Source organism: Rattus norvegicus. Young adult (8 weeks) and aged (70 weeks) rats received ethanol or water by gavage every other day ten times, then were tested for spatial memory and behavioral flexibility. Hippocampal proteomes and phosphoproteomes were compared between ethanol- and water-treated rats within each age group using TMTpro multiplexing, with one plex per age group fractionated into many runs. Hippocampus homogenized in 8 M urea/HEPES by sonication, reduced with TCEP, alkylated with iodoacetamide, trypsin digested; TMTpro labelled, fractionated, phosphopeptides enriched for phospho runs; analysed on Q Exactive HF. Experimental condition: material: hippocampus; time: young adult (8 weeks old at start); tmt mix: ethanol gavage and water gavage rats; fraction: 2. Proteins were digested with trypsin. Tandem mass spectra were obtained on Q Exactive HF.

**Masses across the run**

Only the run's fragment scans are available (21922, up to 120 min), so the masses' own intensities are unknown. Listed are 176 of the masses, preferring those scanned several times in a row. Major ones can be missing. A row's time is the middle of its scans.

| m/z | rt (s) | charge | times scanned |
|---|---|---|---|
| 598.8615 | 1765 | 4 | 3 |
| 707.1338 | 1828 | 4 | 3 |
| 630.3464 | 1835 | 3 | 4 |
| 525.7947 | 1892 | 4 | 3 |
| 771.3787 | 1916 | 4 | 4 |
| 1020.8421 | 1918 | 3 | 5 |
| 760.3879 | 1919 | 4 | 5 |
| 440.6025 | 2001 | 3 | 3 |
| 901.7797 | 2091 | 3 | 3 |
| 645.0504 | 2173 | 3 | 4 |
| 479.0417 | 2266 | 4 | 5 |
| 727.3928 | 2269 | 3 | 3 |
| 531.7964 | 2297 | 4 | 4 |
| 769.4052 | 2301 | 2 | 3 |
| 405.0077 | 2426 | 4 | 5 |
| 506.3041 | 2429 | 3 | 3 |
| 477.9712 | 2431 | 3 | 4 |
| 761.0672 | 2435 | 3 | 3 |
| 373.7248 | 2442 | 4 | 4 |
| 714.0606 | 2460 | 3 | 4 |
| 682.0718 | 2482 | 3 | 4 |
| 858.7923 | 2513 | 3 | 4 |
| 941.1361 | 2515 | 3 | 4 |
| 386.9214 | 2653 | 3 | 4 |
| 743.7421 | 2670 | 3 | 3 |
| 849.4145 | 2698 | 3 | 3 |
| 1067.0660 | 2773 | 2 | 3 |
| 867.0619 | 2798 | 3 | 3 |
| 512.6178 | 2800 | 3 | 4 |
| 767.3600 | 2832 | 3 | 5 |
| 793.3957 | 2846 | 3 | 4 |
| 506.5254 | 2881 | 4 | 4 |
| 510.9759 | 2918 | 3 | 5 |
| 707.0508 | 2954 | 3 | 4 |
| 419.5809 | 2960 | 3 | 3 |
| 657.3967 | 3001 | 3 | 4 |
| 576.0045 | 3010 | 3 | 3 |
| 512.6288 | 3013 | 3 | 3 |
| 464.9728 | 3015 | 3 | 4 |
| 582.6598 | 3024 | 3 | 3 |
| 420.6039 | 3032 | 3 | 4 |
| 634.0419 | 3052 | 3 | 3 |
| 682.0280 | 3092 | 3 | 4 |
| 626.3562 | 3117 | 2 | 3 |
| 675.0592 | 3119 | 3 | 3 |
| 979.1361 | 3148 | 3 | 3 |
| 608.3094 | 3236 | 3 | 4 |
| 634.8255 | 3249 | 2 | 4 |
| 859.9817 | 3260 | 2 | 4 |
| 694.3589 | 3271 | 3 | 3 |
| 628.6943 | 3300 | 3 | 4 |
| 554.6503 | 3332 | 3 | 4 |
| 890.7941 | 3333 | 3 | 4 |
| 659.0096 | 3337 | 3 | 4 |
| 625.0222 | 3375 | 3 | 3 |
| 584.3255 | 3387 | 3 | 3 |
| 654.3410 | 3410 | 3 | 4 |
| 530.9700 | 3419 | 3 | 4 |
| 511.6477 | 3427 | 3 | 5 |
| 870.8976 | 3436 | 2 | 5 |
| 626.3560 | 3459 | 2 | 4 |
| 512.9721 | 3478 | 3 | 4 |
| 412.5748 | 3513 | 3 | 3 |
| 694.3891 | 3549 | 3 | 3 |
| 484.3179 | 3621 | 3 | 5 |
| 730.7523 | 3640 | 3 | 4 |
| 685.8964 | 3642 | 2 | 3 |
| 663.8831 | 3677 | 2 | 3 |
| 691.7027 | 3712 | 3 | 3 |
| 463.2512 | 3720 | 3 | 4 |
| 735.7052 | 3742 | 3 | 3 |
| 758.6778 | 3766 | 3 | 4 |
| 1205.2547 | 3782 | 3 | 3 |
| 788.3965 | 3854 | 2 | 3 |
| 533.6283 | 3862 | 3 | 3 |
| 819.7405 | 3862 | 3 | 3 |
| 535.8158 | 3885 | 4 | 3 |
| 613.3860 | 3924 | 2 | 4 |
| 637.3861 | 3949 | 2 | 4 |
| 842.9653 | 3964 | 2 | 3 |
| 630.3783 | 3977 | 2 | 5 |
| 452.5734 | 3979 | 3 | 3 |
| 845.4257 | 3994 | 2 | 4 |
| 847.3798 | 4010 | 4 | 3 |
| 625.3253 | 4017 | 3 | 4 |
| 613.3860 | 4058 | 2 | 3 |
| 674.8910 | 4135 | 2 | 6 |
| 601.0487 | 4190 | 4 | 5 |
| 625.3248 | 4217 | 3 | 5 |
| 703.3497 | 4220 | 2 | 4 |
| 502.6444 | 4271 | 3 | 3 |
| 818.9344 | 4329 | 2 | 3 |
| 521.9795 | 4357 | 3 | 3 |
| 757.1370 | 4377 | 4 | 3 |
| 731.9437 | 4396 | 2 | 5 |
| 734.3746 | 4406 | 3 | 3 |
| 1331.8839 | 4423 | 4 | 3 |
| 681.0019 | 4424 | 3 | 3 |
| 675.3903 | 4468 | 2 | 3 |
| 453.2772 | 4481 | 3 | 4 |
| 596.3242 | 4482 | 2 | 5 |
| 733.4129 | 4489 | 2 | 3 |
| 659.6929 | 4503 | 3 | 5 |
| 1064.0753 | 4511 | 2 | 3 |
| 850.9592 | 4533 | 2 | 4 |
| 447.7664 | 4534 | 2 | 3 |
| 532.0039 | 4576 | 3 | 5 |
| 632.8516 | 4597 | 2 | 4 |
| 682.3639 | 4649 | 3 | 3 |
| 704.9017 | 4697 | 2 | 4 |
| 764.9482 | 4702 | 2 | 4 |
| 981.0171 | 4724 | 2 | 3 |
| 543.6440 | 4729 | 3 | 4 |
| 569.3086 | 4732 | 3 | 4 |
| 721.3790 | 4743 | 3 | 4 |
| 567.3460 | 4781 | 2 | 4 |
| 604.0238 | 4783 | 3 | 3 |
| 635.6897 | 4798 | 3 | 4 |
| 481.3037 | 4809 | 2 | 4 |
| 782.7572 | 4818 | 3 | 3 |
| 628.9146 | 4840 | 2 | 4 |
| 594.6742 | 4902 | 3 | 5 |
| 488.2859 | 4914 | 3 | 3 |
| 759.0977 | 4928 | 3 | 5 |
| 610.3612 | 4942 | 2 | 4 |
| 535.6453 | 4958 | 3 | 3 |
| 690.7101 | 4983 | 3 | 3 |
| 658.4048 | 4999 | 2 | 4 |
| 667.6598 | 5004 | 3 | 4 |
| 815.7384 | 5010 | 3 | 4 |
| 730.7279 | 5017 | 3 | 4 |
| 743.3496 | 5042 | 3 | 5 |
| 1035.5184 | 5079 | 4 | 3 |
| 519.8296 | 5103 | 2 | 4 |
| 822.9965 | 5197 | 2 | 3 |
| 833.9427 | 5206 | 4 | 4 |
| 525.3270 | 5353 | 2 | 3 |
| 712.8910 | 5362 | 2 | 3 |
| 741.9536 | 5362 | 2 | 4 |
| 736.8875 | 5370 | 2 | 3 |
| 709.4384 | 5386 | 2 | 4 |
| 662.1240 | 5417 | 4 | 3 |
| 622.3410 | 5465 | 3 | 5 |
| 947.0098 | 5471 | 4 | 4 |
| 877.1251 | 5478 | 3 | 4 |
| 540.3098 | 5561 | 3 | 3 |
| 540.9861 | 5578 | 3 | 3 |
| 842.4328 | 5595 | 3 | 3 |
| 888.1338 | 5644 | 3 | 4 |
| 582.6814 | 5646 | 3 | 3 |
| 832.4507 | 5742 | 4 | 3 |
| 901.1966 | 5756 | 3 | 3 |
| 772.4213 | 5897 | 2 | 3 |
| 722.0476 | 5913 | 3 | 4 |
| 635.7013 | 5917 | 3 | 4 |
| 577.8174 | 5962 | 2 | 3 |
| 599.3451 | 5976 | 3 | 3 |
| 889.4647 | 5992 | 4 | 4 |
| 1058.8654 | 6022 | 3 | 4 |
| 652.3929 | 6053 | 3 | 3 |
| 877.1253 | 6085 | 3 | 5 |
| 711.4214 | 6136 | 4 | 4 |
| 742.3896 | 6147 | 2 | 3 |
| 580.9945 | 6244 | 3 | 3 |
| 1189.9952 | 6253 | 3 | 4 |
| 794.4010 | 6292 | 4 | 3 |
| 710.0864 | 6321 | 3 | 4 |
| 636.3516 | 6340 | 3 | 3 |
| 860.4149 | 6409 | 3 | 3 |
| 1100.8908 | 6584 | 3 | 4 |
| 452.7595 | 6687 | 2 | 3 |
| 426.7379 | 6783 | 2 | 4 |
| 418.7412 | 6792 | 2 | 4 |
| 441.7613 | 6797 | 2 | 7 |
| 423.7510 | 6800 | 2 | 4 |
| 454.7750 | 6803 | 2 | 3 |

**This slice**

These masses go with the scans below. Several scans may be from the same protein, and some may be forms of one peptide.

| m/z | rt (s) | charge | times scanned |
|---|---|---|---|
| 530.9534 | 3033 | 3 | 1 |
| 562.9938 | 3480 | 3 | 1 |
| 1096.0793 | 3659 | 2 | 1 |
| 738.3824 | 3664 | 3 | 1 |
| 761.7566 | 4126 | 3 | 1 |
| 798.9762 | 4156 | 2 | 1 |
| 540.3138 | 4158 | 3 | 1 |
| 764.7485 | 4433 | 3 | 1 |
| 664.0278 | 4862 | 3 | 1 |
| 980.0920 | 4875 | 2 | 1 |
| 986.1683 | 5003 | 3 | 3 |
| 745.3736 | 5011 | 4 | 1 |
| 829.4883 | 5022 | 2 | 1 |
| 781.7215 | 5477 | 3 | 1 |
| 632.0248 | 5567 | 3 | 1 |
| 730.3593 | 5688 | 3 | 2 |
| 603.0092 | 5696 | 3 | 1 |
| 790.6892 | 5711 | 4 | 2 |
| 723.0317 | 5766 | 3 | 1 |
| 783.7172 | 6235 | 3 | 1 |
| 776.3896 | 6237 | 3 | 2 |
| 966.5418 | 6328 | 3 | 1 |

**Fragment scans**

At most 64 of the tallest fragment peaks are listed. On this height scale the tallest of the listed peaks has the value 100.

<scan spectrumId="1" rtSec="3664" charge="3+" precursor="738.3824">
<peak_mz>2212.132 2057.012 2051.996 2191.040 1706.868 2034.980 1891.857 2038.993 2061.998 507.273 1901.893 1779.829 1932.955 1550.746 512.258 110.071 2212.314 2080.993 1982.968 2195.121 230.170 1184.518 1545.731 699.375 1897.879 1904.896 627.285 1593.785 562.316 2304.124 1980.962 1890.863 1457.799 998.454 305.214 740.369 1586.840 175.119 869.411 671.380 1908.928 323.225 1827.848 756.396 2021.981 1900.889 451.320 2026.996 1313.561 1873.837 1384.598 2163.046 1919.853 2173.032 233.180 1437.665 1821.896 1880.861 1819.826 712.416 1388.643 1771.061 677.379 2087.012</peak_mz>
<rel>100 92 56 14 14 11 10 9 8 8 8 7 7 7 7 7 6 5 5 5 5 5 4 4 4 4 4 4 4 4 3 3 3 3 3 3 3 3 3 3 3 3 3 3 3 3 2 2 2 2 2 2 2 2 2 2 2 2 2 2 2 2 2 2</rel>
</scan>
Peptide: no reliable match

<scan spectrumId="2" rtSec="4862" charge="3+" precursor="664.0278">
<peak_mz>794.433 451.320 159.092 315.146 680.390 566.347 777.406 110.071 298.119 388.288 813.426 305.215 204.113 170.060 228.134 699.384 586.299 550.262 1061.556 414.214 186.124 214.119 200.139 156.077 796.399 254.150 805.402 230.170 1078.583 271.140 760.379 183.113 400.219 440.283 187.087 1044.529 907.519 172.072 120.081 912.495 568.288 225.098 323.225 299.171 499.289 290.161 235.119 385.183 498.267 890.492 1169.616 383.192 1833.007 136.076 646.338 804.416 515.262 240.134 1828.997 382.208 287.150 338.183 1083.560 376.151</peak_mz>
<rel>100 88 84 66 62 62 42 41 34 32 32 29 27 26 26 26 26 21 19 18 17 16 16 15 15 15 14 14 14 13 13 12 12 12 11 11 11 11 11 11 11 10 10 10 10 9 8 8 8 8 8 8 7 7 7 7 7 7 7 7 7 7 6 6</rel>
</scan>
Peptide: WQVTAINVGNINNDK[TMTpro] [99%]
Source protein: Glutamate receptor 2 (Gria2, P19491)
Assignments:
| m/z | ion |
|---|---|
| 159.09 | immonium W |
| 172.07 | int GN |
| 186.12 | int NV-CO |
| 200.14 | int QV-CO |
| 214.12 | int NV |
| 228.13 | int QV |
| 271.14 | int NVG |
| 287.15 | a2 |
| 298.12 | b2-NH3 |
| 299.17 | int AIN |
| 305.22 | cleaved tag |
| 315.15 | b2 |
| 385.18 | int NVGN |
| 400.22 | int QVTA |
| 414.21 | b3 |
| 451.32 | y1 |
| 515.26 | b4 |
| 566.35 | y2 |
| 568.29 | b5-H2O |
| 586.30 | b5 |
| 680.39 | y3 |
| 699.38 | b6 |
| 777.41 | y4-NH3 |
| 794.43 | y4 |
| 796.40 | b7-NH3 |
| 813.43 | b7 |
| 890.49 | y5-NH3 |
| 907.52 | y5 |
| 912.50 | b8 |
| 1061.56 | y7-NH3 |
| 1078.58 | y7 |
| 1083.56 | b10 |

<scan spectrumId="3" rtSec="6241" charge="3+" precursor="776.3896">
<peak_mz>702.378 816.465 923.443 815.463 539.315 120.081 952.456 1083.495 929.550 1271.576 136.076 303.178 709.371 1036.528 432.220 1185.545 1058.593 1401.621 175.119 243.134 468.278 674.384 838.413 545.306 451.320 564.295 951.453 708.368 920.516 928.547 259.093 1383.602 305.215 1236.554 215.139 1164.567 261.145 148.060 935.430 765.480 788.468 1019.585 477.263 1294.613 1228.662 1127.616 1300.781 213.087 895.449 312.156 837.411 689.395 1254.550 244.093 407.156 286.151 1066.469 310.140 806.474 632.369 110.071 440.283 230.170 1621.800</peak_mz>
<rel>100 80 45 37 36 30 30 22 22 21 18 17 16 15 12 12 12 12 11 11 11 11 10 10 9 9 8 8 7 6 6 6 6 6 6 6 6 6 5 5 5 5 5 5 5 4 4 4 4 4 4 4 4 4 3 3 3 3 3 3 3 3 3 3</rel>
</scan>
Peptide: [TMTpro]-YAYLLESTMNEYIEQR [99%]
Source protein: Glutamate receptor 2 (Gria2, P19491) (or a close relative)
Assignments:
| m/z | ion |
|---|---|
| 136.08 | immonium Y |
| 175.12 | y1 |
| 286.15 | y2-NH3 |
| 303.18 | y2 |
| 305.22 | cleaved tag |
| 407.16 | int NEY |
| 432.22 | y3 |
| 440.28 | a1 |
| 468.28 | b1 |
| 539.32 | b2 |
| 545.31 | y4 |
| 674.38 | a3 |
| 702.38 | b3 |
| 708.37 | y5 |
| 815.46 | b4 |
| 837.41 | y6 |
| 928.55 | b5 |
| 951.45 | y7 |

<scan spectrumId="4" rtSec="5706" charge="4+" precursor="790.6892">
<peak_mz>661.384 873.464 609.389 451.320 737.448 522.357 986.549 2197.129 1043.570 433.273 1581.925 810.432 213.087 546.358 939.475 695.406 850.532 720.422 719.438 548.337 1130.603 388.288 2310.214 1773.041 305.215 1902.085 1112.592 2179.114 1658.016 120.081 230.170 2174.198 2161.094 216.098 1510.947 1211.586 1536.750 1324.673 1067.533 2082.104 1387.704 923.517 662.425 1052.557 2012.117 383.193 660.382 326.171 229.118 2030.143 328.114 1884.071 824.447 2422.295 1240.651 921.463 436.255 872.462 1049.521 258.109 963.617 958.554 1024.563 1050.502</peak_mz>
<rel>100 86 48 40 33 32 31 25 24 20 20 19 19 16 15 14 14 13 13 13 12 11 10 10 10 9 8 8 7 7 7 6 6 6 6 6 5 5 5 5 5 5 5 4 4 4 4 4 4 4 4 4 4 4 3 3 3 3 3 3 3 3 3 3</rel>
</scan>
Peptide: [TMTpro]-QIDPDLGSQEDFK[TMTpro]DLLQSAK[TMTpro] [99%]
Source protein: Amino acid transporter heavy chain SLC3A2 (Slc3a2, Q794F9)
Assignments:
| m/z | ion |
|---|---|
| 120.08 | immonium F |
| 213.09 | int DP |
| 216.10 | int SQ |
| 229.12 | int ID |
| 258.11 | int QE |
| 305.22 | cleaved tag |
| 326.17 | int IDP |
| 328.11 | int DPD |
| 383.19 | int PDLG |
| 433.27 | b1 |
| 451.32 | y1 |
| 522.36 | y2 |
| 546.36 | b2 |
| 548.34 | int K[TMTpro]D |
| 609.39 | y3 |
| 661.38 | b3 |
| 695.41 | int DFK[TMTpro] |
| 719.44 | y4-H2O |
| 720.42 | y4-NH3 |
| 737.45 | y4 |
| 810.43 | int DFK[TMTpro]D |
| 824.45 | int EDFK[TMTpro] |
| 850.53 | y5 |
| 873.46 | b5 |
| 958.55 | a6 |
| 963.62 | y6 |
| 986.55 | b6 |
| 1043.57 | b7 |
| 1112.59 | b8-H2O |
| 1130.60 | b8 |
| 1240.65 | b9-H2O |
| 1387.70 | b10 |
| 1510.95 | y8 |
| 1658.02 | y9 |
| 1773.04 | y10 |
| 1884.07 | y11-H2O |
| 1902.09 | y11 |
| 2012.12 | y12-H2O |
| 2030.14 | y12 |
| 2082.10 | b13 |
| 2174.20 | y14 |
| 2179.11 | b14-H2O |
| 2197.13 | b14 |
| 2310.21 | b15 |

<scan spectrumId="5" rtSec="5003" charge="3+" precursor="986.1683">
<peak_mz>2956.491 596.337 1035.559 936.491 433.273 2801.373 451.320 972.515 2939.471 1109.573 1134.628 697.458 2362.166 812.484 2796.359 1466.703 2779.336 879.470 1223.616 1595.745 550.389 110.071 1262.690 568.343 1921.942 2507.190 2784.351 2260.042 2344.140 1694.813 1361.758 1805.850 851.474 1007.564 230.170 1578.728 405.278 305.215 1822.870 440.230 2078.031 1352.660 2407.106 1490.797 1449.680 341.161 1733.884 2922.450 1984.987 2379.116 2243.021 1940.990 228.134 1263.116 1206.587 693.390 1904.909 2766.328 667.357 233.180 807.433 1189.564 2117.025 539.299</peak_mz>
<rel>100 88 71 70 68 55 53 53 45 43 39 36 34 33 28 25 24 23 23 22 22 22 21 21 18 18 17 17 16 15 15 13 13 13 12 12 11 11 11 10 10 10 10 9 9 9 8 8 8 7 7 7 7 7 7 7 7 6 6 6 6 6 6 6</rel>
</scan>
Peptide: [TMTpro]-QYPWGVVQVENENHC[Carbamidomethyl]DFVK[TMTpro] [99%]
Source protein: Septin (Septin8, A0A0G2K7G7) (or a close relative)
Assignments:
| m/z | ion |
|---|---|
| 110.07 | immonium H |
| 228.13 | int VQ |
| 305.22 | cleaved tag |
| 341.16 | int PWG |
| 405.28 | a1 |
| 433.27 | b1 |
| 440.23 | int PWGV |
| 451.32 | y1 |
| 539.30 | int PWGVV |
| 550.39 | y2 |
| 568.34 | a2 |
| 596.34 | b2 |
| 667.36 | int PWGVVQ |
| 693.39 | b3 |
| 697.46 | y3 |
| 812.48 | y4 |
| 851.47 | a4 |
| 879.47 | b4 |
| 936.49 | b5 |
| 972.52 | y5 |
| 1007.56 | a6 |
| 1035.56 | b6 |
| 1109.57 | y6 |
| 1134.63 | b7 |
| 1206.59 | y7-NH3 |
| 1223.62 | y7 |
| 1262.69 | b8 |
| 1352.66 | y8 |
| 1361.76 | b9 |
| 1449.68 | y9-NH3 |
| 1466.70 | y9 |
| 1490.80 | b10 |
| 1578.73 | y10-NH3 |
| 1595.75 | y10 |
| 1694.81 | y11 |
| 1733.88 | b12 |
| 1805.85 | y12-NH3 |
| 1822.87 | y12 |
| 1904.91 | y13-NH3 |
| 1921.94 | y13 |
| 1984.99 | b14 |
| 2078.03 | y15 |
| 2243.02 | b16-NH3 |
| 2260.04 | b16 |
| 2344.14 | y17-NH3 |
| 2379.12 | a17 |
| 2407.11 | b17 |
| 2507.19 | y18-NH3 |
| 2956.49 | prec |

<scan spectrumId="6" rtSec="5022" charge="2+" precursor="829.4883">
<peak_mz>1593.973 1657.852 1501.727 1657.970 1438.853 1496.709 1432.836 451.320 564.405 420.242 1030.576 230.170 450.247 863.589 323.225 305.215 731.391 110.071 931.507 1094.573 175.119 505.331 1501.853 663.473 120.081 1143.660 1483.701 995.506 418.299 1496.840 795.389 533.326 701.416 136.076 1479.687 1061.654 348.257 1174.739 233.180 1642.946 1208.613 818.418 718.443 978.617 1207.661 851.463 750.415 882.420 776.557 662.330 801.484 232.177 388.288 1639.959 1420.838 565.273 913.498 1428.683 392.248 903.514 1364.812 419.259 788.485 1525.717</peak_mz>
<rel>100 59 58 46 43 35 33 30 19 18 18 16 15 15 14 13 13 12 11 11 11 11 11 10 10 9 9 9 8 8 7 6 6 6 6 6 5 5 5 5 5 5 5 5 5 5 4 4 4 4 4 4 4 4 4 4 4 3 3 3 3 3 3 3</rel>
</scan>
Peptide: [TMTpro]-DIM[Oxidation]DSLVLK[TMTpro] [99%]
Source protein: Leucine rich repeat containing 47 (Lrrc47, F1LT49)
Assignments:
| m/z | ion |
|---|---|
| 305.22 | cleaved tag |
| 392.25 | a1 |
| 420.24 | b1 |
| 451.32 | y1 |
| 505.33 | a2 |
| 533.33 | b2 |
| 564.41 | y2 |
| 663.47 | y3 |
| 731.39 | b4-CH4SO |
| 776.56 | y4 |
| 795.39 | b4 |
| 818.42 | b5-CH4SO |
| 863.59 | y5 |
| 882.42 | b5 |
| 931.51 | b6-CH4SO |
| 978.62 | y6 |
| 995.51 | b6 |
| 1030.58 | b7-CH4SO |
| 1061.65 | y7-CH4SO |
| 1094.57 | b7 |
| 1143.66 | b8-CH4SO |
| 1174.74 | y8-CH4SO |
| 1207.66 | b8 |
| 1657.97 | prec |

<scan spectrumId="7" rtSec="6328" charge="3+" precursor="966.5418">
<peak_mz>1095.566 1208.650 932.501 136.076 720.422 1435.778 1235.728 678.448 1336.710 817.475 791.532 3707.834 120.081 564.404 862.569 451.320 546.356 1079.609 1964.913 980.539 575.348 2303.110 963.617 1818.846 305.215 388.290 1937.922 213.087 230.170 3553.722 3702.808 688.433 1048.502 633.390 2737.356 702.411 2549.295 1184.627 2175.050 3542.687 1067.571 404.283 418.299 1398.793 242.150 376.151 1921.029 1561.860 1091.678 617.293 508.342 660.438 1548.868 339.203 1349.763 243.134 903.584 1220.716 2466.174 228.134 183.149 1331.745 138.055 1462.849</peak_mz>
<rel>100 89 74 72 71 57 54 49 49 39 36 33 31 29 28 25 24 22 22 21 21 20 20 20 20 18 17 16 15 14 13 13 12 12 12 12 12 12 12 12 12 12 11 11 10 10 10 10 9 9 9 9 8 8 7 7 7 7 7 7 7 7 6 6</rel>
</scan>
Peptide: [TMTpro]-LQSSPDYLQVLEEQTALNK[TMTpro]I [99%]
Source protein: SLIT and NTRK-like family, member 4 (Slitrk4, A0A8I6AET5)
Assignments:
| m/z | ion |
|---|---|
| 136.08 | immonium Y |
| 213.09 | int PD |
| 228.13 | int QV |
| 242.15 | int LQ |
| 243.13 | int LE |
| 305.22 | cleaved tag |
| 376.15 | int PDY |
| 418.30 | b1 |
| 546.36 | b2 |
| 564.40 | y2 |
| 617.29 | int PDYLQ |
| 633.39 | b3 |
| 660.44 | y3-H2O |
| 678.45 | y3 |
| 702.41 | b4-H2O |
| 720.42 | b4 |
| 791.53 | y4 |
| 817.48 | b5 |
| 862.57 | y5 |
| 932.50 | b6 |
| 963.62 | y6 |
| 1067.57 | a7 |
| 1091.68 | y7 |
| 1095.57 | b7 |
| 1208.65 | b8 |
| 1220.72 | y8 |
| 1331.75 | y9-H2O |
| 1336.71 | b9 |
| 1349.76 | y9 |
| 1435.78 | b10 |
| 1462.85 | y10 |
| 1548.87 | b11 |

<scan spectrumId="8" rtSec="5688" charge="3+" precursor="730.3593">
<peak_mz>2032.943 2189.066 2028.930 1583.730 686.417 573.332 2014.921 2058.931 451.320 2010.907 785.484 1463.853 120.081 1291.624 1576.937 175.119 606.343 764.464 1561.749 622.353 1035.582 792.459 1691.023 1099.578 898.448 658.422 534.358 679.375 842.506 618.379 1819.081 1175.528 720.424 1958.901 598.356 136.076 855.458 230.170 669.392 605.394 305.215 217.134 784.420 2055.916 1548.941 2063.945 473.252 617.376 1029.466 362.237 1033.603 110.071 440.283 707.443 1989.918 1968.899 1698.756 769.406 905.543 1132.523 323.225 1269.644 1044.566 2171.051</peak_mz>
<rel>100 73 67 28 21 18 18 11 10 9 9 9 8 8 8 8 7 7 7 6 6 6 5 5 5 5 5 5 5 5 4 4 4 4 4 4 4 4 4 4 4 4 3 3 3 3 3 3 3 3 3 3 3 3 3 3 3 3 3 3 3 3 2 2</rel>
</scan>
Peptide: unknown

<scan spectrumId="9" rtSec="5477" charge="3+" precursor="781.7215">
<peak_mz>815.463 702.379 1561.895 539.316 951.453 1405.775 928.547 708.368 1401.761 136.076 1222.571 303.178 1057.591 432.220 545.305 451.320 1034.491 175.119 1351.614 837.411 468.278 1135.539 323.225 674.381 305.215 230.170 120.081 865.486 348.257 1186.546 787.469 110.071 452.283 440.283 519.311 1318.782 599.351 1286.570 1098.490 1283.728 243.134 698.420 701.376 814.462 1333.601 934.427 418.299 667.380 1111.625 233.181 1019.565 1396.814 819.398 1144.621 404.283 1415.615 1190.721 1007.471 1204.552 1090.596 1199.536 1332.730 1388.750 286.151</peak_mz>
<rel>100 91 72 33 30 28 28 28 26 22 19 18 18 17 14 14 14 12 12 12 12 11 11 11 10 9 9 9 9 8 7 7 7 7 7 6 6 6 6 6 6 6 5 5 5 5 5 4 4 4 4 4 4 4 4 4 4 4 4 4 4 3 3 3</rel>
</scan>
Against scan 3, this peptide measures about 16.00 Da heavier. Recurring here: that scan's b5, y1, y2, y3, y4, y5, y6 and y7.
Peptide: [TMTpro]-YAYLLESTM[Oxidation]NEYIEQR [99%]
Source protein: Glutamate receptor 2 (Gria2, P19491) (or a close relative)
Assignments:
| m/z | ion |
|---|---|
| 136.08 | immonium Y |
| 175.12 | y1 |
| 243.13 | int LE |
| 286.15 | y2-NH3 |
| 303.18 | y2 |
| 305.22 | cleaved tag |
| 432.22 | y3 |
| 440.28 | a1 |
| 468.28 | b1 |
| 539.32 | b2 |
| 545.31 | y4 |
| 674.38 | a3 |
| 702.38 | b3 |
| 708.37 | y5 |
| 787.47 | a4 |
| 815.46 | b4 |
| 819.40 | y6-H2O |
| 837.41 | y6 |
| 928.55 | b5 |
| 934.43 | y7-NH3 |
| 951.45 | y7 |
| 1034.49 | y8-CH4SO |
| 1057.59 | b6 |
| 1098.49 | y8 |
| 1135.54 | y9-CH4SO |
| 1144.62 | b7 |
| 1199.54 | y9 |
| 1222.57 | y10-CH4SO |
| 1286.57 | y10 |
| 1351.61 | y11-CH4SO |
| 1415.62 | y11 |

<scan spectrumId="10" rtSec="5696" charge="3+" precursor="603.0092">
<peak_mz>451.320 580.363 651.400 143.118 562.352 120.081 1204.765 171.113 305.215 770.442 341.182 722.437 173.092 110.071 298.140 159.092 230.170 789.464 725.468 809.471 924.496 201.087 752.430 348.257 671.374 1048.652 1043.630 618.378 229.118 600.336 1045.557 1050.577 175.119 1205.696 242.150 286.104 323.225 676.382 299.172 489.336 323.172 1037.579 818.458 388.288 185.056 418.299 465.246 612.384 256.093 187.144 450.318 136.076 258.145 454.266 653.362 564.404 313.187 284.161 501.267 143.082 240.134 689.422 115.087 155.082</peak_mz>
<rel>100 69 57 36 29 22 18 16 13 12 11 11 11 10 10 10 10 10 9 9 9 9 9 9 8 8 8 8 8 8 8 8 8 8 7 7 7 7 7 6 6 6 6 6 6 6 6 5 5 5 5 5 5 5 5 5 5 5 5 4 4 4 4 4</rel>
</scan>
Peptide: GLSTLQAVLDSAAEK[TMTpro] [99%]
Source protein: Glutamate receptor 2 (Gria2, P19491)
Assignments:
| m/z | ion |
|---|---|
| 115.09 | int AA-CO |
| 143.08 | int AA |
| 143.12 | a2 |
| 171.11 | b2 |
| 173.09 | int AE-CO |
| 201.09 | int AE |
| 229.12 | int LD |
| 240.13 | b3-H2O |
| 242.15 | int LQ |
| 258.15 | b3 |
| 299.17 | int QAV |
| 305.22 | cleaved tag |
| 313.19 | int LQA |
| 341.18 | b4-H2O |
| 451.32 | y1 |
| 454.27 | b5-H2O |
| 562.35 | y2-H2O |
| 580.36 | y2 |
| 600.34 | b6 |
| 651.40 | y3 |
| 653.36 | b7-H2O |
| 671.37 | b7 |
| 722.44 | y4 |
| 752.43 | b8-H2O |
| 770.44 | b8 |
| 809.47 | y5 |
| 924.50 | y6 |
| 1037.58 | y7 |

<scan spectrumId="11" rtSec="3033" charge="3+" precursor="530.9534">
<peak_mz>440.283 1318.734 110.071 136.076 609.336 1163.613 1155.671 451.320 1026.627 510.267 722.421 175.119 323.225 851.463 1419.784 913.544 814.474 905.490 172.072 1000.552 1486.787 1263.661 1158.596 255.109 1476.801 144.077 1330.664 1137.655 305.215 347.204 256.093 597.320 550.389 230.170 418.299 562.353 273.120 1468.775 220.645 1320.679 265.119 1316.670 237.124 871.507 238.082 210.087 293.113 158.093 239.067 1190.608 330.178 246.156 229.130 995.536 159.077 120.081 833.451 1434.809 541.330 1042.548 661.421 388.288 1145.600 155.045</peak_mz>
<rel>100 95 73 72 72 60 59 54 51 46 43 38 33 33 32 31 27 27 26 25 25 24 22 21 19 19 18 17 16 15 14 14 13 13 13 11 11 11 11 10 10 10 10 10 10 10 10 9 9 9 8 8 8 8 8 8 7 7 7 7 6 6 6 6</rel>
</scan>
Peptide: [TMTpro]-NGTYELVYTAR [99%]
Source protein: Tripartite motif-containing protein 3 (Trim3, O70277)
Assignments:
| m/z | ion |
|---|---|
| 136.08 | immonium Y |
| 158.09 | y1-NH3 |
| 175.12 | y1 |
| 229.13 | y2-NH3 |
| 246.16 | y2 |
| 305.22 | cleaved tag |
| 330.18 | y3-NH3 |
| 347.20 | y3 |
| 510.27 | y4 |
| 609.34 | y5 |
| 722.42 | y6 |
| 833.45 | y7-H2O |
| 851.46 | y7 |

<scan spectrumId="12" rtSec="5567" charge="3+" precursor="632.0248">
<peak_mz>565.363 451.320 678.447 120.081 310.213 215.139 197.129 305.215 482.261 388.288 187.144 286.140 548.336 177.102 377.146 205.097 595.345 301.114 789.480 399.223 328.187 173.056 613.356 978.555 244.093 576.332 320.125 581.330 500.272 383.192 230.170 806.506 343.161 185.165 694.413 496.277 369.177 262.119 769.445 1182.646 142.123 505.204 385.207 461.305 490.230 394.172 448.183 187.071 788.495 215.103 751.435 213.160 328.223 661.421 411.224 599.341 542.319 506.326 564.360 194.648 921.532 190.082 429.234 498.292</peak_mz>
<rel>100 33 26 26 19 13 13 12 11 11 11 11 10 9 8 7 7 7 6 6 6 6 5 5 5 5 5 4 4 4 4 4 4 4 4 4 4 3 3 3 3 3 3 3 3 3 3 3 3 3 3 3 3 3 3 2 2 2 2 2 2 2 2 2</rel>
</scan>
Peptide: LTIVDAVGFGDQINK[TMTpro] [99%]
Source protein: Septin (Septin8, A0A0G2K7G7)
Assignments:
| m/z | ion |
|---|---|
| 120.08 | immonium F |
| 173.06 | int GD |
| 177.10 | int GF-CO |
| 185.17 | int IV-CO |
| 187.07 | int DA |
| 187.14 | a2 |
| 197.13 | b2-H2O |
| 205.10 | int GF |
| 213.16 | int IV |
| 215.10 | int VD |
| 215.14 | b2 |
| 244.09 | int DQ |
| 262.12 | int GFG |
| 286.14 | int VDA |
| 301.11 | int GDQ |
| 305.22 | cleaved tag |
| 310.21 | b3-H2O |
| 320.13 | int FGD |
| 328.19 | int IVD |
| 328.22 | b3 |
| 343.16 | int DAVG |
| 377.15 | int GFGD |
| 385.21 | int VDAV |
| 399.22 | int IVDA |
| 429.23 | int TIVD |
| 448.18 | int FGDQ |
| 451.32 | y1 |
| 542.32 | b5 |
| 548.34 | y2-NH3 |
| 565.36 | y2 |
| 595.35 | b6-H2O |
| 613.36 | b6 |
| 661.42 | y3-NH3 |
| 678.45 | y3 |
| 694.41 | b7-H2O |
| 751.44 | b8-H2O |
| 769.45 | b8 |
| 788.50 | y4-H2O |
| 789.48 | y4-NH3 |
| 806.51 | y4 |
| 921.53 | y5 |
| 978.56 | y6 |
| 1182.65 | y8 |

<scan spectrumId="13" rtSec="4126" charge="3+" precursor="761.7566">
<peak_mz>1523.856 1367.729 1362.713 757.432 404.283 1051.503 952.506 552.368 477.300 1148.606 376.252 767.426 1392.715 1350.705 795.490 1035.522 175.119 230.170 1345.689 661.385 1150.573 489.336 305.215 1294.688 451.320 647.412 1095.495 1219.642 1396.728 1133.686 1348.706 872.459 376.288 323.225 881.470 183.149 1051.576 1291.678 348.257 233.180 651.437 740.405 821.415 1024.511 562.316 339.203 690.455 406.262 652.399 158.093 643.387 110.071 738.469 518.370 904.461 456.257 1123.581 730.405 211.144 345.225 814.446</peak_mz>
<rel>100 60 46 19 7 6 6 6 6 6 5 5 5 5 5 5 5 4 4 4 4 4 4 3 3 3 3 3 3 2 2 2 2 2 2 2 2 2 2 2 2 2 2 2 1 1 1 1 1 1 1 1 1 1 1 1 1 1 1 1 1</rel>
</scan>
Peptide: [TMTpro]-TAPSC[Carbamidomethyl]TEVPLQGSVTK[TMTpro] [90%]
Source protein: RING-type E3 ubiquitin transferase (Mkrn1, A0A0G2QC40)
Assignments:
| m/z | ion |
|---|---|
| 305.22 | cleaved tag |
| 406.26 | b1 |
| 451.32 | y1 |
| 477.30 | b2 |
| 552.37 | y2 |
| 651.44 | y3 |
| 661.39 | b4 |
| 738.47 | y4 |
| 795.49 | y5 |
| 821.42 | b5 |
| 904.46 | b6-H2O |
| 1051.50 | b7 |
| 1133.69 | y8 |
| 1150.57 | b8 |

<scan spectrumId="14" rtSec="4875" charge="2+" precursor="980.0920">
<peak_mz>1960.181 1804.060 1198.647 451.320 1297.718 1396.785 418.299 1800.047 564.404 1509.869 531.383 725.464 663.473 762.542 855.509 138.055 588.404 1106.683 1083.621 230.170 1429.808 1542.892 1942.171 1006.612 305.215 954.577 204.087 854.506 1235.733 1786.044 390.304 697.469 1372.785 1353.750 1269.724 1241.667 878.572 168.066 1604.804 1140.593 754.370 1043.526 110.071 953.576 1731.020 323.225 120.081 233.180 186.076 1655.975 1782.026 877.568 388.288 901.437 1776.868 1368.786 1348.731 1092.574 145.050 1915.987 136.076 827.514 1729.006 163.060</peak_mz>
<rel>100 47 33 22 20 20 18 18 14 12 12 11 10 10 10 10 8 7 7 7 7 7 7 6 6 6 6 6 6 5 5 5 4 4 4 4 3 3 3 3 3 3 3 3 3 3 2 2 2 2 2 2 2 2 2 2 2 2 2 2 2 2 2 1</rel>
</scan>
Peptide: [TMTpro]-LLGHEVEDVVIK[TMTpro] [99%]
Source protein: Regulator of nonsense transcripts 1 (Upf1, A0A0U1RS25)
Assignments:
| m/z | ion |
|---|---|
| 110.07 | immonium H |
| 305.22 | cleaved tag |
| 390.30 | a1 |
| 418.30 | b1 |
| 451.32 | y1 |
| 531.38 | b2 |
| 564.40 | y2 |
| 588.40 | b3 |
| 663.47 | y3 |
| 697.47 | a4 |
| 725.46 | b4 |
| 762.54 | y4 |
| 854.51 | b5 |
| 877.57 | y5 |
| 953.58 | b6 |
| 1006.61 | y6 |

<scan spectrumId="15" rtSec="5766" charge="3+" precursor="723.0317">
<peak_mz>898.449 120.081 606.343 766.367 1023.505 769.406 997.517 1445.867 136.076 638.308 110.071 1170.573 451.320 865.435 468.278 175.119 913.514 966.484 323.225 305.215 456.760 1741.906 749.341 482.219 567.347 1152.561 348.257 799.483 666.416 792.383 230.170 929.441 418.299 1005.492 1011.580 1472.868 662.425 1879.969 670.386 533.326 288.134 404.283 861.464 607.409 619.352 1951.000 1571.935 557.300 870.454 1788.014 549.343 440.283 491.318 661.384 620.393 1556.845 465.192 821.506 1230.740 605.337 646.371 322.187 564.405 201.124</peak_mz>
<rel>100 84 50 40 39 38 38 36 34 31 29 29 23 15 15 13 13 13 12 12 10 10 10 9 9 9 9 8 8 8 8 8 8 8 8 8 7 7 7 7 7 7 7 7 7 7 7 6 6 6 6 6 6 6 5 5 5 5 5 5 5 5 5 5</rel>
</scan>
Peptide: [TMTpro]-SVDYEVFGTVQGVC[Carbamidomethyl]FR [99%]
Source protein: Acylphosphatase-2 (Acyp2, P35745)
Assignments:
| m/z | ion |
|---|---|
| 120.08 | immonium F |
| 136.08 | immonium Y |
| 175.12 | y1 |
| 201.12 | int TV |
| 305.22 | cleaved tag |
| 322.19 | y2 |
| 465.19 | y3-NH3 |
| 482.22 | y3 |
| 491.32 | b2 |
| 606.34 | b3 |
| 638.31 | y5 |
| 749.34 | y6-NH3 |
| 766.37 | y6 |
| 769.41 | b4 |
| 865.44 | y7 |
| 870.45 | a5 |
| 898.45 | b5 |
| 966.48 | y8 |
| 997.52 | b6 |
| 1005.49 | y9-H2O |
| 1023.51 | y9 |
| 1152.56 | y10-H2O |
| 1170.57 | y10 |

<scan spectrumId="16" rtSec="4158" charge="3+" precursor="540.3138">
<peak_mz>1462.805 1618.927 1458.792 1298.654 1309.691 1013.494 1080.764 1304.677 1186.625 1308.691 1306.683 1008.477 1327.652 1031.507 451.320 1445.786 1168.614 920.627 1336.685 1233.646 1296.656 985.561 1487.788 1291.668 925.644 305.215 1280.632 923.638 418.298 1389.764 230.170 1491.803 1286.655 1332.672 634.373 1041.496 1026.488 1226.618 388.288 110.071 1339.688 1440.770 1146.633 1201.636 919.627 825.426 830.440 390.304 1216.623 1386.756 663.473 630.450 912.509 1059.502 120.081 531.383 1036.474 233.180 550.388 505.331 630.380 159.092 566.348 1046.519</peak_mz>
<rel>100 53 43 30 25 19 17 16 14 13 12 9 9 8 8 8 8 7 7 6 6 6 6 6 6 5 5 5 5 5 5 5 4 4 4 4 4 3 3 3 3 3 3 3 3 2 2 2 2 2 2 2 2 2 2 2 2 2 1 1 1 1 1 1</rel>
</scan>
Peptide: no reliable match

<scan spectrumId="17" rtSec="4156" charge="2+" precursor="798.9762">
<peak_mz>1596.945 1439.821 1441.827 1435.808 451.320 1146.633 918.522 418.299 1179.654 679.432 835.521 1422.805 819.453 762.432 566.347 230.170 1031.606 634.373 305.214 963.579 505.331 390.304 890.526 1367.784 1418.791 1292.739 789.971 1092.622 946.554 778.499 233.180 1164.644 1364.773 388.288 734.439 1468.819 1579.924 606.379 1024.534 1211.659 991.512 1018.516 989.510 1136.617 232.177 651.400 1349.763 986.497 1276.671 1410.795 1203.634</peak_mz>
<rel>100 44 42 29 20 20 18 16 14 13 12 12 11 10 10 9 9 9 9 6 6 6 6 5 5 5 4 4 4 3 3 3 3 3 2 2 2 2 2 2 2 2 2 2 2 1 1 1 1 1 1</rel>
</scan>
Peptide: [TMTpro]-LSEQGVLDK[TMTpro] [99%]
Source protein: a variant or close relative of Glutamate receptor 2 (Gria2, P19491)
Assignments:
| m/z | ion |
|---|---|
| 305.21 | cleaved tag |
| 390.30 | a1 |
| 418.30 | b1 |
| 451.32 | y1 |
| 505.33 | b2 |
| 566.35 | y2 |
| 606.38 | a3 |
| 634.37 | b3 |
| 679.43 | y3 |
| 734.44 | a4 |
| 762.43 | b4 |
| 778.50 | y4 |
| 789.97 | prec-H2O²⁺ |
| 819.45 | b5 |
| 835.52 | y5 |
| 890.53 | a6 |
| 918.52 | b6 |
| 946.55 | y6-NH3 |
| 963.58 | y6 |
| 1031.61 | b7 |
| 1092.62 | y7 |
| 1146.63 | b8 |
| 1179.65 | y8 |
| 1596.95 | prec |

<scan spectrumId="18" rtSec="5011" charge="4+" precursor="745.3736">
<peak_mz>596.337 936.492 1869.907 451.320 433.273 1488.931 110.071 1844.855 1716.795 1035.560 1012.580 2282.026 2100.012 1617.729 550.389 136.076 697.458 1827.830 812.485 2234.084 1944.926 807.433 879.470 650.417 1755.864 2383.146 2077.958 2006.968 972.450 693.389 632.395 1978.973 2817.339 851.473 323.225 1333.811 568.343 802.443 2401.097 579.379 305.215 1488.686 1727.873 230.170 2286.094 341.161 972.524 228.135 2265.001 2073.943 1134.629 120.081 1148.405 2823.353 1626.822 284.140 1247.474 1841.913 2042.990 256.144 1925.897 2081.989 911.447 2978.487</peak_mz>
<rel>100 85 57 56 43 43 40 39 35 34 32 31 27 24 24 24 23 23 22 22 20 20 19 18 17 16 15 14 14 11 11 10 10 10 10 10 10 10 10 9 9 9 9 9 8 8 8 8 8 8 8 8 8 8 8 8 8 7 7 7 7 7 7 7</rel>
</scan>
Compared with scan 5, this peptide measures about 21.98 Da heavier. Recurring here: that scan's b5, b6, b7, y1, y2, y3, y4 and y5. Moved by the same mass: that scan's b12 to 1755.86, b14 to 2006.97, b16 to 2282.03, y10 to 1617.73, y11 to 1716.80.
Peptide: [TMTpro]-QYPWGVVQVENENHC[Carbamidomethyl]DFVK[TMTpro] + a sodium ion in place of a proton (+21.982 Da) (site open) [90%]
Source protein: Septin (Septin8, A0A0G2K7G7) (or a close relative)
Assignments:
| m/z | ion |
|---|---|
| 110.07 | immonium H |
| 120.08 | immonium F |
| 136.08 | immonium Y |
| 228.14 | int VQ |
| 256.14 | int PW-CO |
| 284.14 | int PW |
| 305.22 | cleaved tag |
| 341.16 | int PWG |
| 433.27 | b1 |
| 451.32 | y1 |
| 550.39 | y2 |
| 568.34 | a2 |
| 596.34 | b2 |
| 693.39 | b3 |
| 697.46 | y3 |
| 812.49 | y4 |
| 851.47 | a4 |
| 879.47 | b4 |
| 936.49 | b5 |
| 972.52 | y5 |
| 1035.56 | b6 |
| 1134.63 | b7 |
| 1617.73 | y10 |
| 1626.82 | b11 |
| 1716.80 | y11 |
| 1727.87 | a12 |
| 1755.86 | b12 |
| 1827.83 | y12-NH3 |
| 1841.91 | a13 |
| 1844.86 | y12 |
| 1869.91 | b13 |
| 1925.90 | y13-H2O |
| 1978.97 | a14 |
| 2006.97 | b14 |
| 2042.99 | y14 |
| 2081.99 | y15-H2O |
| 2100.01 | y15 |
| 2265.00 | b16-NH3 |
| 2282.03 | b16 |
| 2286.09 | y16 |
| 2383.15 | y17 |
| 2978.49 | prec |

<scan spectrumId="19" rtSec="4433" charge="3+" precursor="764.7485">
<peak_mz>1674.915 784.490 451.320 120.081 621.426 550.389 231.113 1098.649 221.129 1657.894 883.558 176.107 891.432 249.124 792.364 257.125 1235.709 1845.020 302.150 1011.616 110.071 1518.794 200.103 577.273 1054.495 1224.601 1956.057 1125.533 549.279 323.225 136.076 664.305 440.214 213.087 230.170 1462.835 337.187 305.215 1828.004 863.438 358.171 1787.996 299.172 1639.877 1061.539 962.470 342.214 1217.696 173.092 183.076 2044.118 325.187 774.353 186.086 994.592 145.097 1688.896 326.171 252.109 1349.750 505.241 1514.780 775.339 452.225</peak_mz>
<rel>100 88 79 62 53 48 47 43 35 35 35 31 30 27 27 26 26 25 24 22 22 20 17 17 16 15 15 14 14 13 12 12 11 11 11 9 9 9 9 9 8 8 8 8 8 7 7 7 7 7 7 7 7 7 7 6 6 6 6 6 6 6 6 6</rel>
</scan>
Peptide: FTAQGLPDLNHSQVYAVK[TMTpro] [99%]
Source protein: Regulator of nonsense transcripts 1 (Upf1, A0A0U1RS25)
Assignments:
| m/z | ion |
|---|---|
| 110.07 | immonium H |
| 120.08 | immonium F |
| 136.08 | immonium Y |
| 145.10 | int TA-CO |
| 173.09 | int TA |
| 186.09 | int QG |
| 200.10 | int AQ |
| 213.09 | int PD |
| 221.13 | a2 |
| 231.11 | b2-H2O |
| 249.12 | b2 |
| 252.11 | int NH |
| 257.13 | int AQG |
| 299.17 | int QGL |
| 302.15 | b3-H2O |
| 305.22 | cleaved tag |
| 326.17 | int LPD |
| 358.17 | int TAQG |
| 440.21 | int PDLN |
| 451.32 | y1 |
| 452.23 | int LNHS |
| 505.24 | b5 |
| 550.39 | y2 |
| 577.27 | int PDLNH |
| 621.43 | y3 |
| 664.31 | int PDLNHS |
| 784.49 | y4 |
| 883.56 | y5 |
| 994.59 | y6-NH3 |
| 1011.62 | y6 |
| 1098.65 | y7 |
| 1217.70 | y8-H2O |
| 1235.71 | y8 |
| 1349.75 | y9 |
| 1462.84 | y10 |
| 1657.89 | y12-NH3 |
| 1674.92 | y12 |
| 1788.00 | y13 |
| 1828.00 | y14-NH3 |
| 1845.02 | y14 |
| 1956.06 | y15-NH3 |
| 2044.12 | y16 |

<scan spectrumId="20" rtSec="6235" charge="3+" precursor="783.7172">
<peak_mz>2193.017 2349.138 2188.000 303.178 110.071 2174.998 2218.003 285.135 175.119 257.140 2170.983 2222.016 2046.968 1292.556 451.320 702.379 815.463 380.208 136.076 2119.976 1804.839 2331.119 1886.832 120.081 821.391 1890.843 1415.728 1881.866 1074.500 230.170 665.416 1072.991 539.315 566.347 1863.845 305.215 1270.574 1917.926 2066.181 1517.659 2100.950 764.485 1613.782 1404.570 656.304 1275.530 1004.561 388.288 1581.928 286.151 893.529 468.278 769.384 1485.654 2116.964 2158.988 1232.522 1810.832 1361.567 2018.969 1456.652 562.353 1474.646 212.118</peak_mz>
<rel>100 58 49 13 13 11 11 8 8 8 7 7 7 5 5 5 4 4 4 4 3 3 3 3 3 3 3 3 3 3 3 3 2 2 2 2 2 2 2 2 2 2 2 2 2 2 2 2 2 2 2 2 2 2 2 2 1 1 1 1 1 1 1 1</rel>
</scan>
Compared with scan 3, this peptide measures about 21.98 Da heavier. Shared peaks include scan 3's b1, b2, b3, b4, y1 and y2.
Peptide: [TMTpro]-YAYLLESTMNEYIEQR with a sodium ion in place of a proton (+21.982 Da); the site is not settled [90%]
Source protein: Glutamate receptor 2 (Gria2, P19491) (or a close relative)
Assignments:
| m/z | ion |
|---|---|
| 136.08 | immonium Y |
| 175.12 | y1 |
| 286.15 | y2-NH3 |
| 303.18 | y2 |
| 305.22 | cleaved tag |
| 468.28 | b1 |
| 539.32 | b2 |
| 702.38 | b3 |
| 815.46 | b4 |
| 1270.57 | y10 |
| 1404.57 | y11-NH3 |
| 1517.66 | y12-NH3 |
| 1804.84 | b12 |
| 1810.83 | y14 |
| 1863.85 | y15-H2O |
| 1881.87 | y15 |
| 1917.93 | b13 |
| 2018.97 | a14 |
| 2046.97 | b14 |
| 2349.14 | prec |

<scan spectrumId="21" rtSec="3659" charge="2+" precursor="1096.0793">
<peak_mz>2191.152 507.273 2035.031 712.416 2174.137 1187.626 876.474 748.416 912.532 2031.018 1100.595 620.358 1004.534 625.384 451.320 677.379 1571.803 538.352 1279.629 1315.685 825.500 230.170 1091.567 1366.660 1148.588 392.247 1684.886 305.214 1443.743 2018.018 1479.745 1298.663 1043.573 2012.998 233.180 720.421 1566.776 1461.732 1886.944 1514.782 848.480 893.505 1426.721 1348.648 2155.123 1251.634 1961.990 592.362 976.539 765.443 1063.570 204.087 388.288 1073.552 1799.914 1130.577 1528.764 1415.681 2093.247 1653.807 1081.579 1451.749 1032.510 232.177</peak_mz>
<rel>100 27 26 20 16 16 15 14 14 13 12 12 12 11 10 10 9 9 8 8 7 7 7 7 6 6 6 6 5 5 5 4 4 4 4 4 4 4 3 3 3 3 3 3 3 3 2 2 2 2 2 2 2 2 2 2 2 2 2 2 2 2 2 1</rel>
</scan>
Peptide: [TMTpro]-SDIGAQQSGMSLSSSK[TMTpro] [99%]
Source protein: Septin (Septin8, A0A0G2K7G7)
Assignments:
| m/z | ion |
|---|---|
| 305.21 | cleaved tag |
| 392.25 | b1 |
| 451.32 | y1 |
| 507.27 | b2 |
| 538.35 | y2 |
| 592.36 | a3 |
| 620.36 | b3 |
| 625.38 | y3 |
| 677.38 | b4 |
| 712.42 | y4 |
| 720.42 | a5 |
| 748.42 | b5 |
| 825.50 | y5 |
| 848.48 | a6 |
| 876.47 | b6 |
| 912.53 | y6 |
| 976.54 | a7 |
| 1004.53 | b7 |
| 1043.57 | y7 |
| 1063.57 | a8 |
| 1073.55 | b8-H2O |
| 1091.57 | b8 |
| 1100.60 | y8 |
| 1130.58 | b9-H2O |
| 1148.59 | b9 |
| 1187.63 | y9 |
| 1251.63 | a10 |
| 1279.63 | b10 |
| 1298.66 | y10-NH3 |
| 1315.69 | y10 |
| 1348.65 | b11-H2O |
| 1366.66 | b11 |
| 1426.72 | y11-NH3 |
| 1443.74 | y11 |
| 1451.75 | a12 |
| 1461.73 | b12-H2O |
| 1479.75 | b12 |
| 1514.78 | y12 |
| 1566.78 | b13 |
| 1571.80 | y13 |
| 1653.81 | b14 |
| 1684.89 | y14 |
| 1799.91 | y15 |
| 2191.15 | prec |

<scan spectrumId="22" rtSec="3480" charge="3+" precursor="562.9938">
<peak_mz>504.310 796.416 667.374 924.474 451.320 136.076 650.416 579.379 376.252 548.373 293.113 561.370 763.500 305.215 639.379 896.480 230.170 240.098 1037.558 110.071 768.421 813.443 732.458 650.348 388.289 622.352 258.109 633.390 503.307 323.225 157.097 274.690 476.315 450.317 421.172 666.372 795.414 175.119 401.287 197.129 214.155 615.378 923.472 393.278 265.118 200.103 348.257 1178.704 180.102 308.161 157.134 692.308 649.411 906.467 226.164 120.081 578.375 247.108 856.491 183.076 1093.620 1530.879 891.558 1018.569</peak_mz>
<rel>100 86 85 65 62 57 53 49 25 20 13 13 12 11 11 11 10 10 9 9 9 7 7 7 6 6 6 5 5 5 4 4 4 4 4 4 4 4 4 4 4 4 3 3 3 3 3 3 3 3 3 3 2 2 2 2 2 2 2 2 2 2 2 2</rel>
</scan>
Peptide: [TMTpro]-AQYEQLAQK[TMTpro] [99%]
Source protein: Keratin, type I cytoskeletal 18 (Krt18, Q5BJY9) (or a close relative)
Assignments:
| m/z | ion |
|---|---|
| 136.08 | immonium Y |
| 200.10 | int AQ |
| 226.16 | y1²⁺ |
| 240.10 | int EQ-H2O |
| 258.11 | int EQ |
| 265.12 | int YE-CO |
| 293.11 | int YE |
| 305.22 | cleaved tag |
| 348.26 | a1 |
| 376.25 | b1 |
| 421.17 | int QYE |
| 451.32 | y1 |
| 476.32 | a2 |
| 504.31 | b2 |
| 561.37 | y2-H2O |
| 579.38 | y2 |
| 633.39 | y3-NH3 |
| 639.38 | a3 |
| 650.35 | b3-NH3 |
| 650.42 | y3 |
| 667.37 | b3 |
| 763.50 | y4 |
| 768.42 | a4 |
| 796.42 | b4 |
| 891.56 | y5 |
| 896.48 | a5 |
| 906.47 | b5-H2O |
| 924.47 | b5 |
| 1037.56 | b6 |

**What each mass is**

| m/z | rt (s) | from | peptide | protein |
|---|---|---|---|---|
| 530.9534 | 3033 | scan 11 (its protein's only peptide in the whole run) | [TMTpro]-NGTYELVYTAR | Trim3 (rests on one peptide) |
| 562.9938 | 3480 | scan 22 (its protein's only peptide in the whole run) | [TMTpro]-AQYEQLAQK[TMTpro] | Krt18 (or a close relative) (rests on one peptide) |
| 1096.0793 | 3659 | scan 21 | [TMTpro]-SDIGAQQSGMSLSSSK[TMTpro] | Septin8 |
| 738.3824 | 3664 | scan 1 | unlabelled | - |
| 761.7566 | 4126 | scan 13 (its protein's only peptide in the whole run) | [TMTpro]-TAPSC[Carbamidomethyl]TEVPLQGSVTK[TMTpro] | Mkrn1 (rests on one peptide) |
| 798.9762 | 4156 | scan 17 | [TMTpro]-LSEQGVLDK[TMTpro] | a variant or close relative of Gria2 |
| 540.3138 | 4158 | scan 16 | unlabelled | - |
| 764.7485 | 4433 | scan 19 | FTAQGLPDLNHSQVYAVK[TMTpro] | Upf1 |
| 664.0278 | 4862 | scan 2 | WQVTAINVGNINNDK[TMTpro] | Gria2 |
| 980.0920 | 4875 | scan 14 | [TMTpro]-LLGHEVEDVVIK[TMTpro] | Upf1 |
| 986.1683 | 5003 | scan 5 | [TMTpro]-QYPWGVVQVENENHC[Carbamidomethyl]DFVK[TMTpro] | Septin8 (or a close relative) |
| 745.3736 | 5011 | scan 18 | [TMTpro]-QYPWGVVQVENENHC[Carbamidomethyl]DFVK[TMTpro] with a sodium ion in place of a proton (+21.982 Da); the site is not settled | Septin8 (or a close relative) |
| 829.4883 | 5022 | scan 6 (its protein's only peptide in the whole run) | [TMTpro]-DIM[Oxidation]DSLVLK[TMTpro] | Lrrc47 (rests on one peptide) |
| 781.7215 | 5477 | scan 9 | [TMTpro]-YAYLLESTM[Oxidation]NEYIEQR | Gria2 (or a close relative) |
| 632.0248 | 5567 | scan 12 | LTIVDAVGFGDQINK[TMTpro] | Septin8 |
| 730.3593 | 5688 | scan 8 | unlabelled | - |
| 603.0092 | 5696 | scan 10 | GLSTLQAVLDSAAEK[TMTpro] | Gria2 |
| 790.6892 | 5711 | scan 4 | [TMTpro]-QIDPDLGSQEDFK[TMTpro]DLLQSAK[TMTpro] | Slc3a2 |
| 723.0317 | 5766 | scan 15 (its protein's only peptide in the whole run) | [TMTpro]-SVDYEVFGTVQGVC[Carbamidomethyl]FR | Acyp2 (rests on one peptide) |
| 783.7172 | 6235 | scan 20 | [TMTpro]-YAYLLESTMNEYIEQR with a sodium ion in place of a proton (+21.982 Da); the site is not settled | Gria2 (or a close relative) |
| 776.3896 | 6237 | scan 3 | [TMTpro]-YAYLLESTMNEYIEQR | Gria2 (or a close relative) |
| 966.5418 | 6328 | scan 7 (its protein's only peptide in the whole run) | [TMTpro]-LQSSPDYLQVLEEQTALNK[TMTpro]I | Slitrk4 (rests on one peptide) |

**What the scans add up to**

- Scans 2, 3, 9, 10, 17 and 20: 4 peptides of Glutamate receptor 2 (Gria2, P19491) or of its close relatives.
- Scans 5, 12, 18 and 21: 3 peptides of Septin (Septin8, A0A0G2K7G7). These scans cover residues 99-113, 257-275 and 431-446 of its 483 residues. 1 of the peptides could also come from a close relative.
- Scans 14 and 19: 2 peptides of Regulator of nonsense transcripts 1 (Upf1, A0A0U1RS25). These scans cover residues 451-462 and 469-486 of its 1124 residues.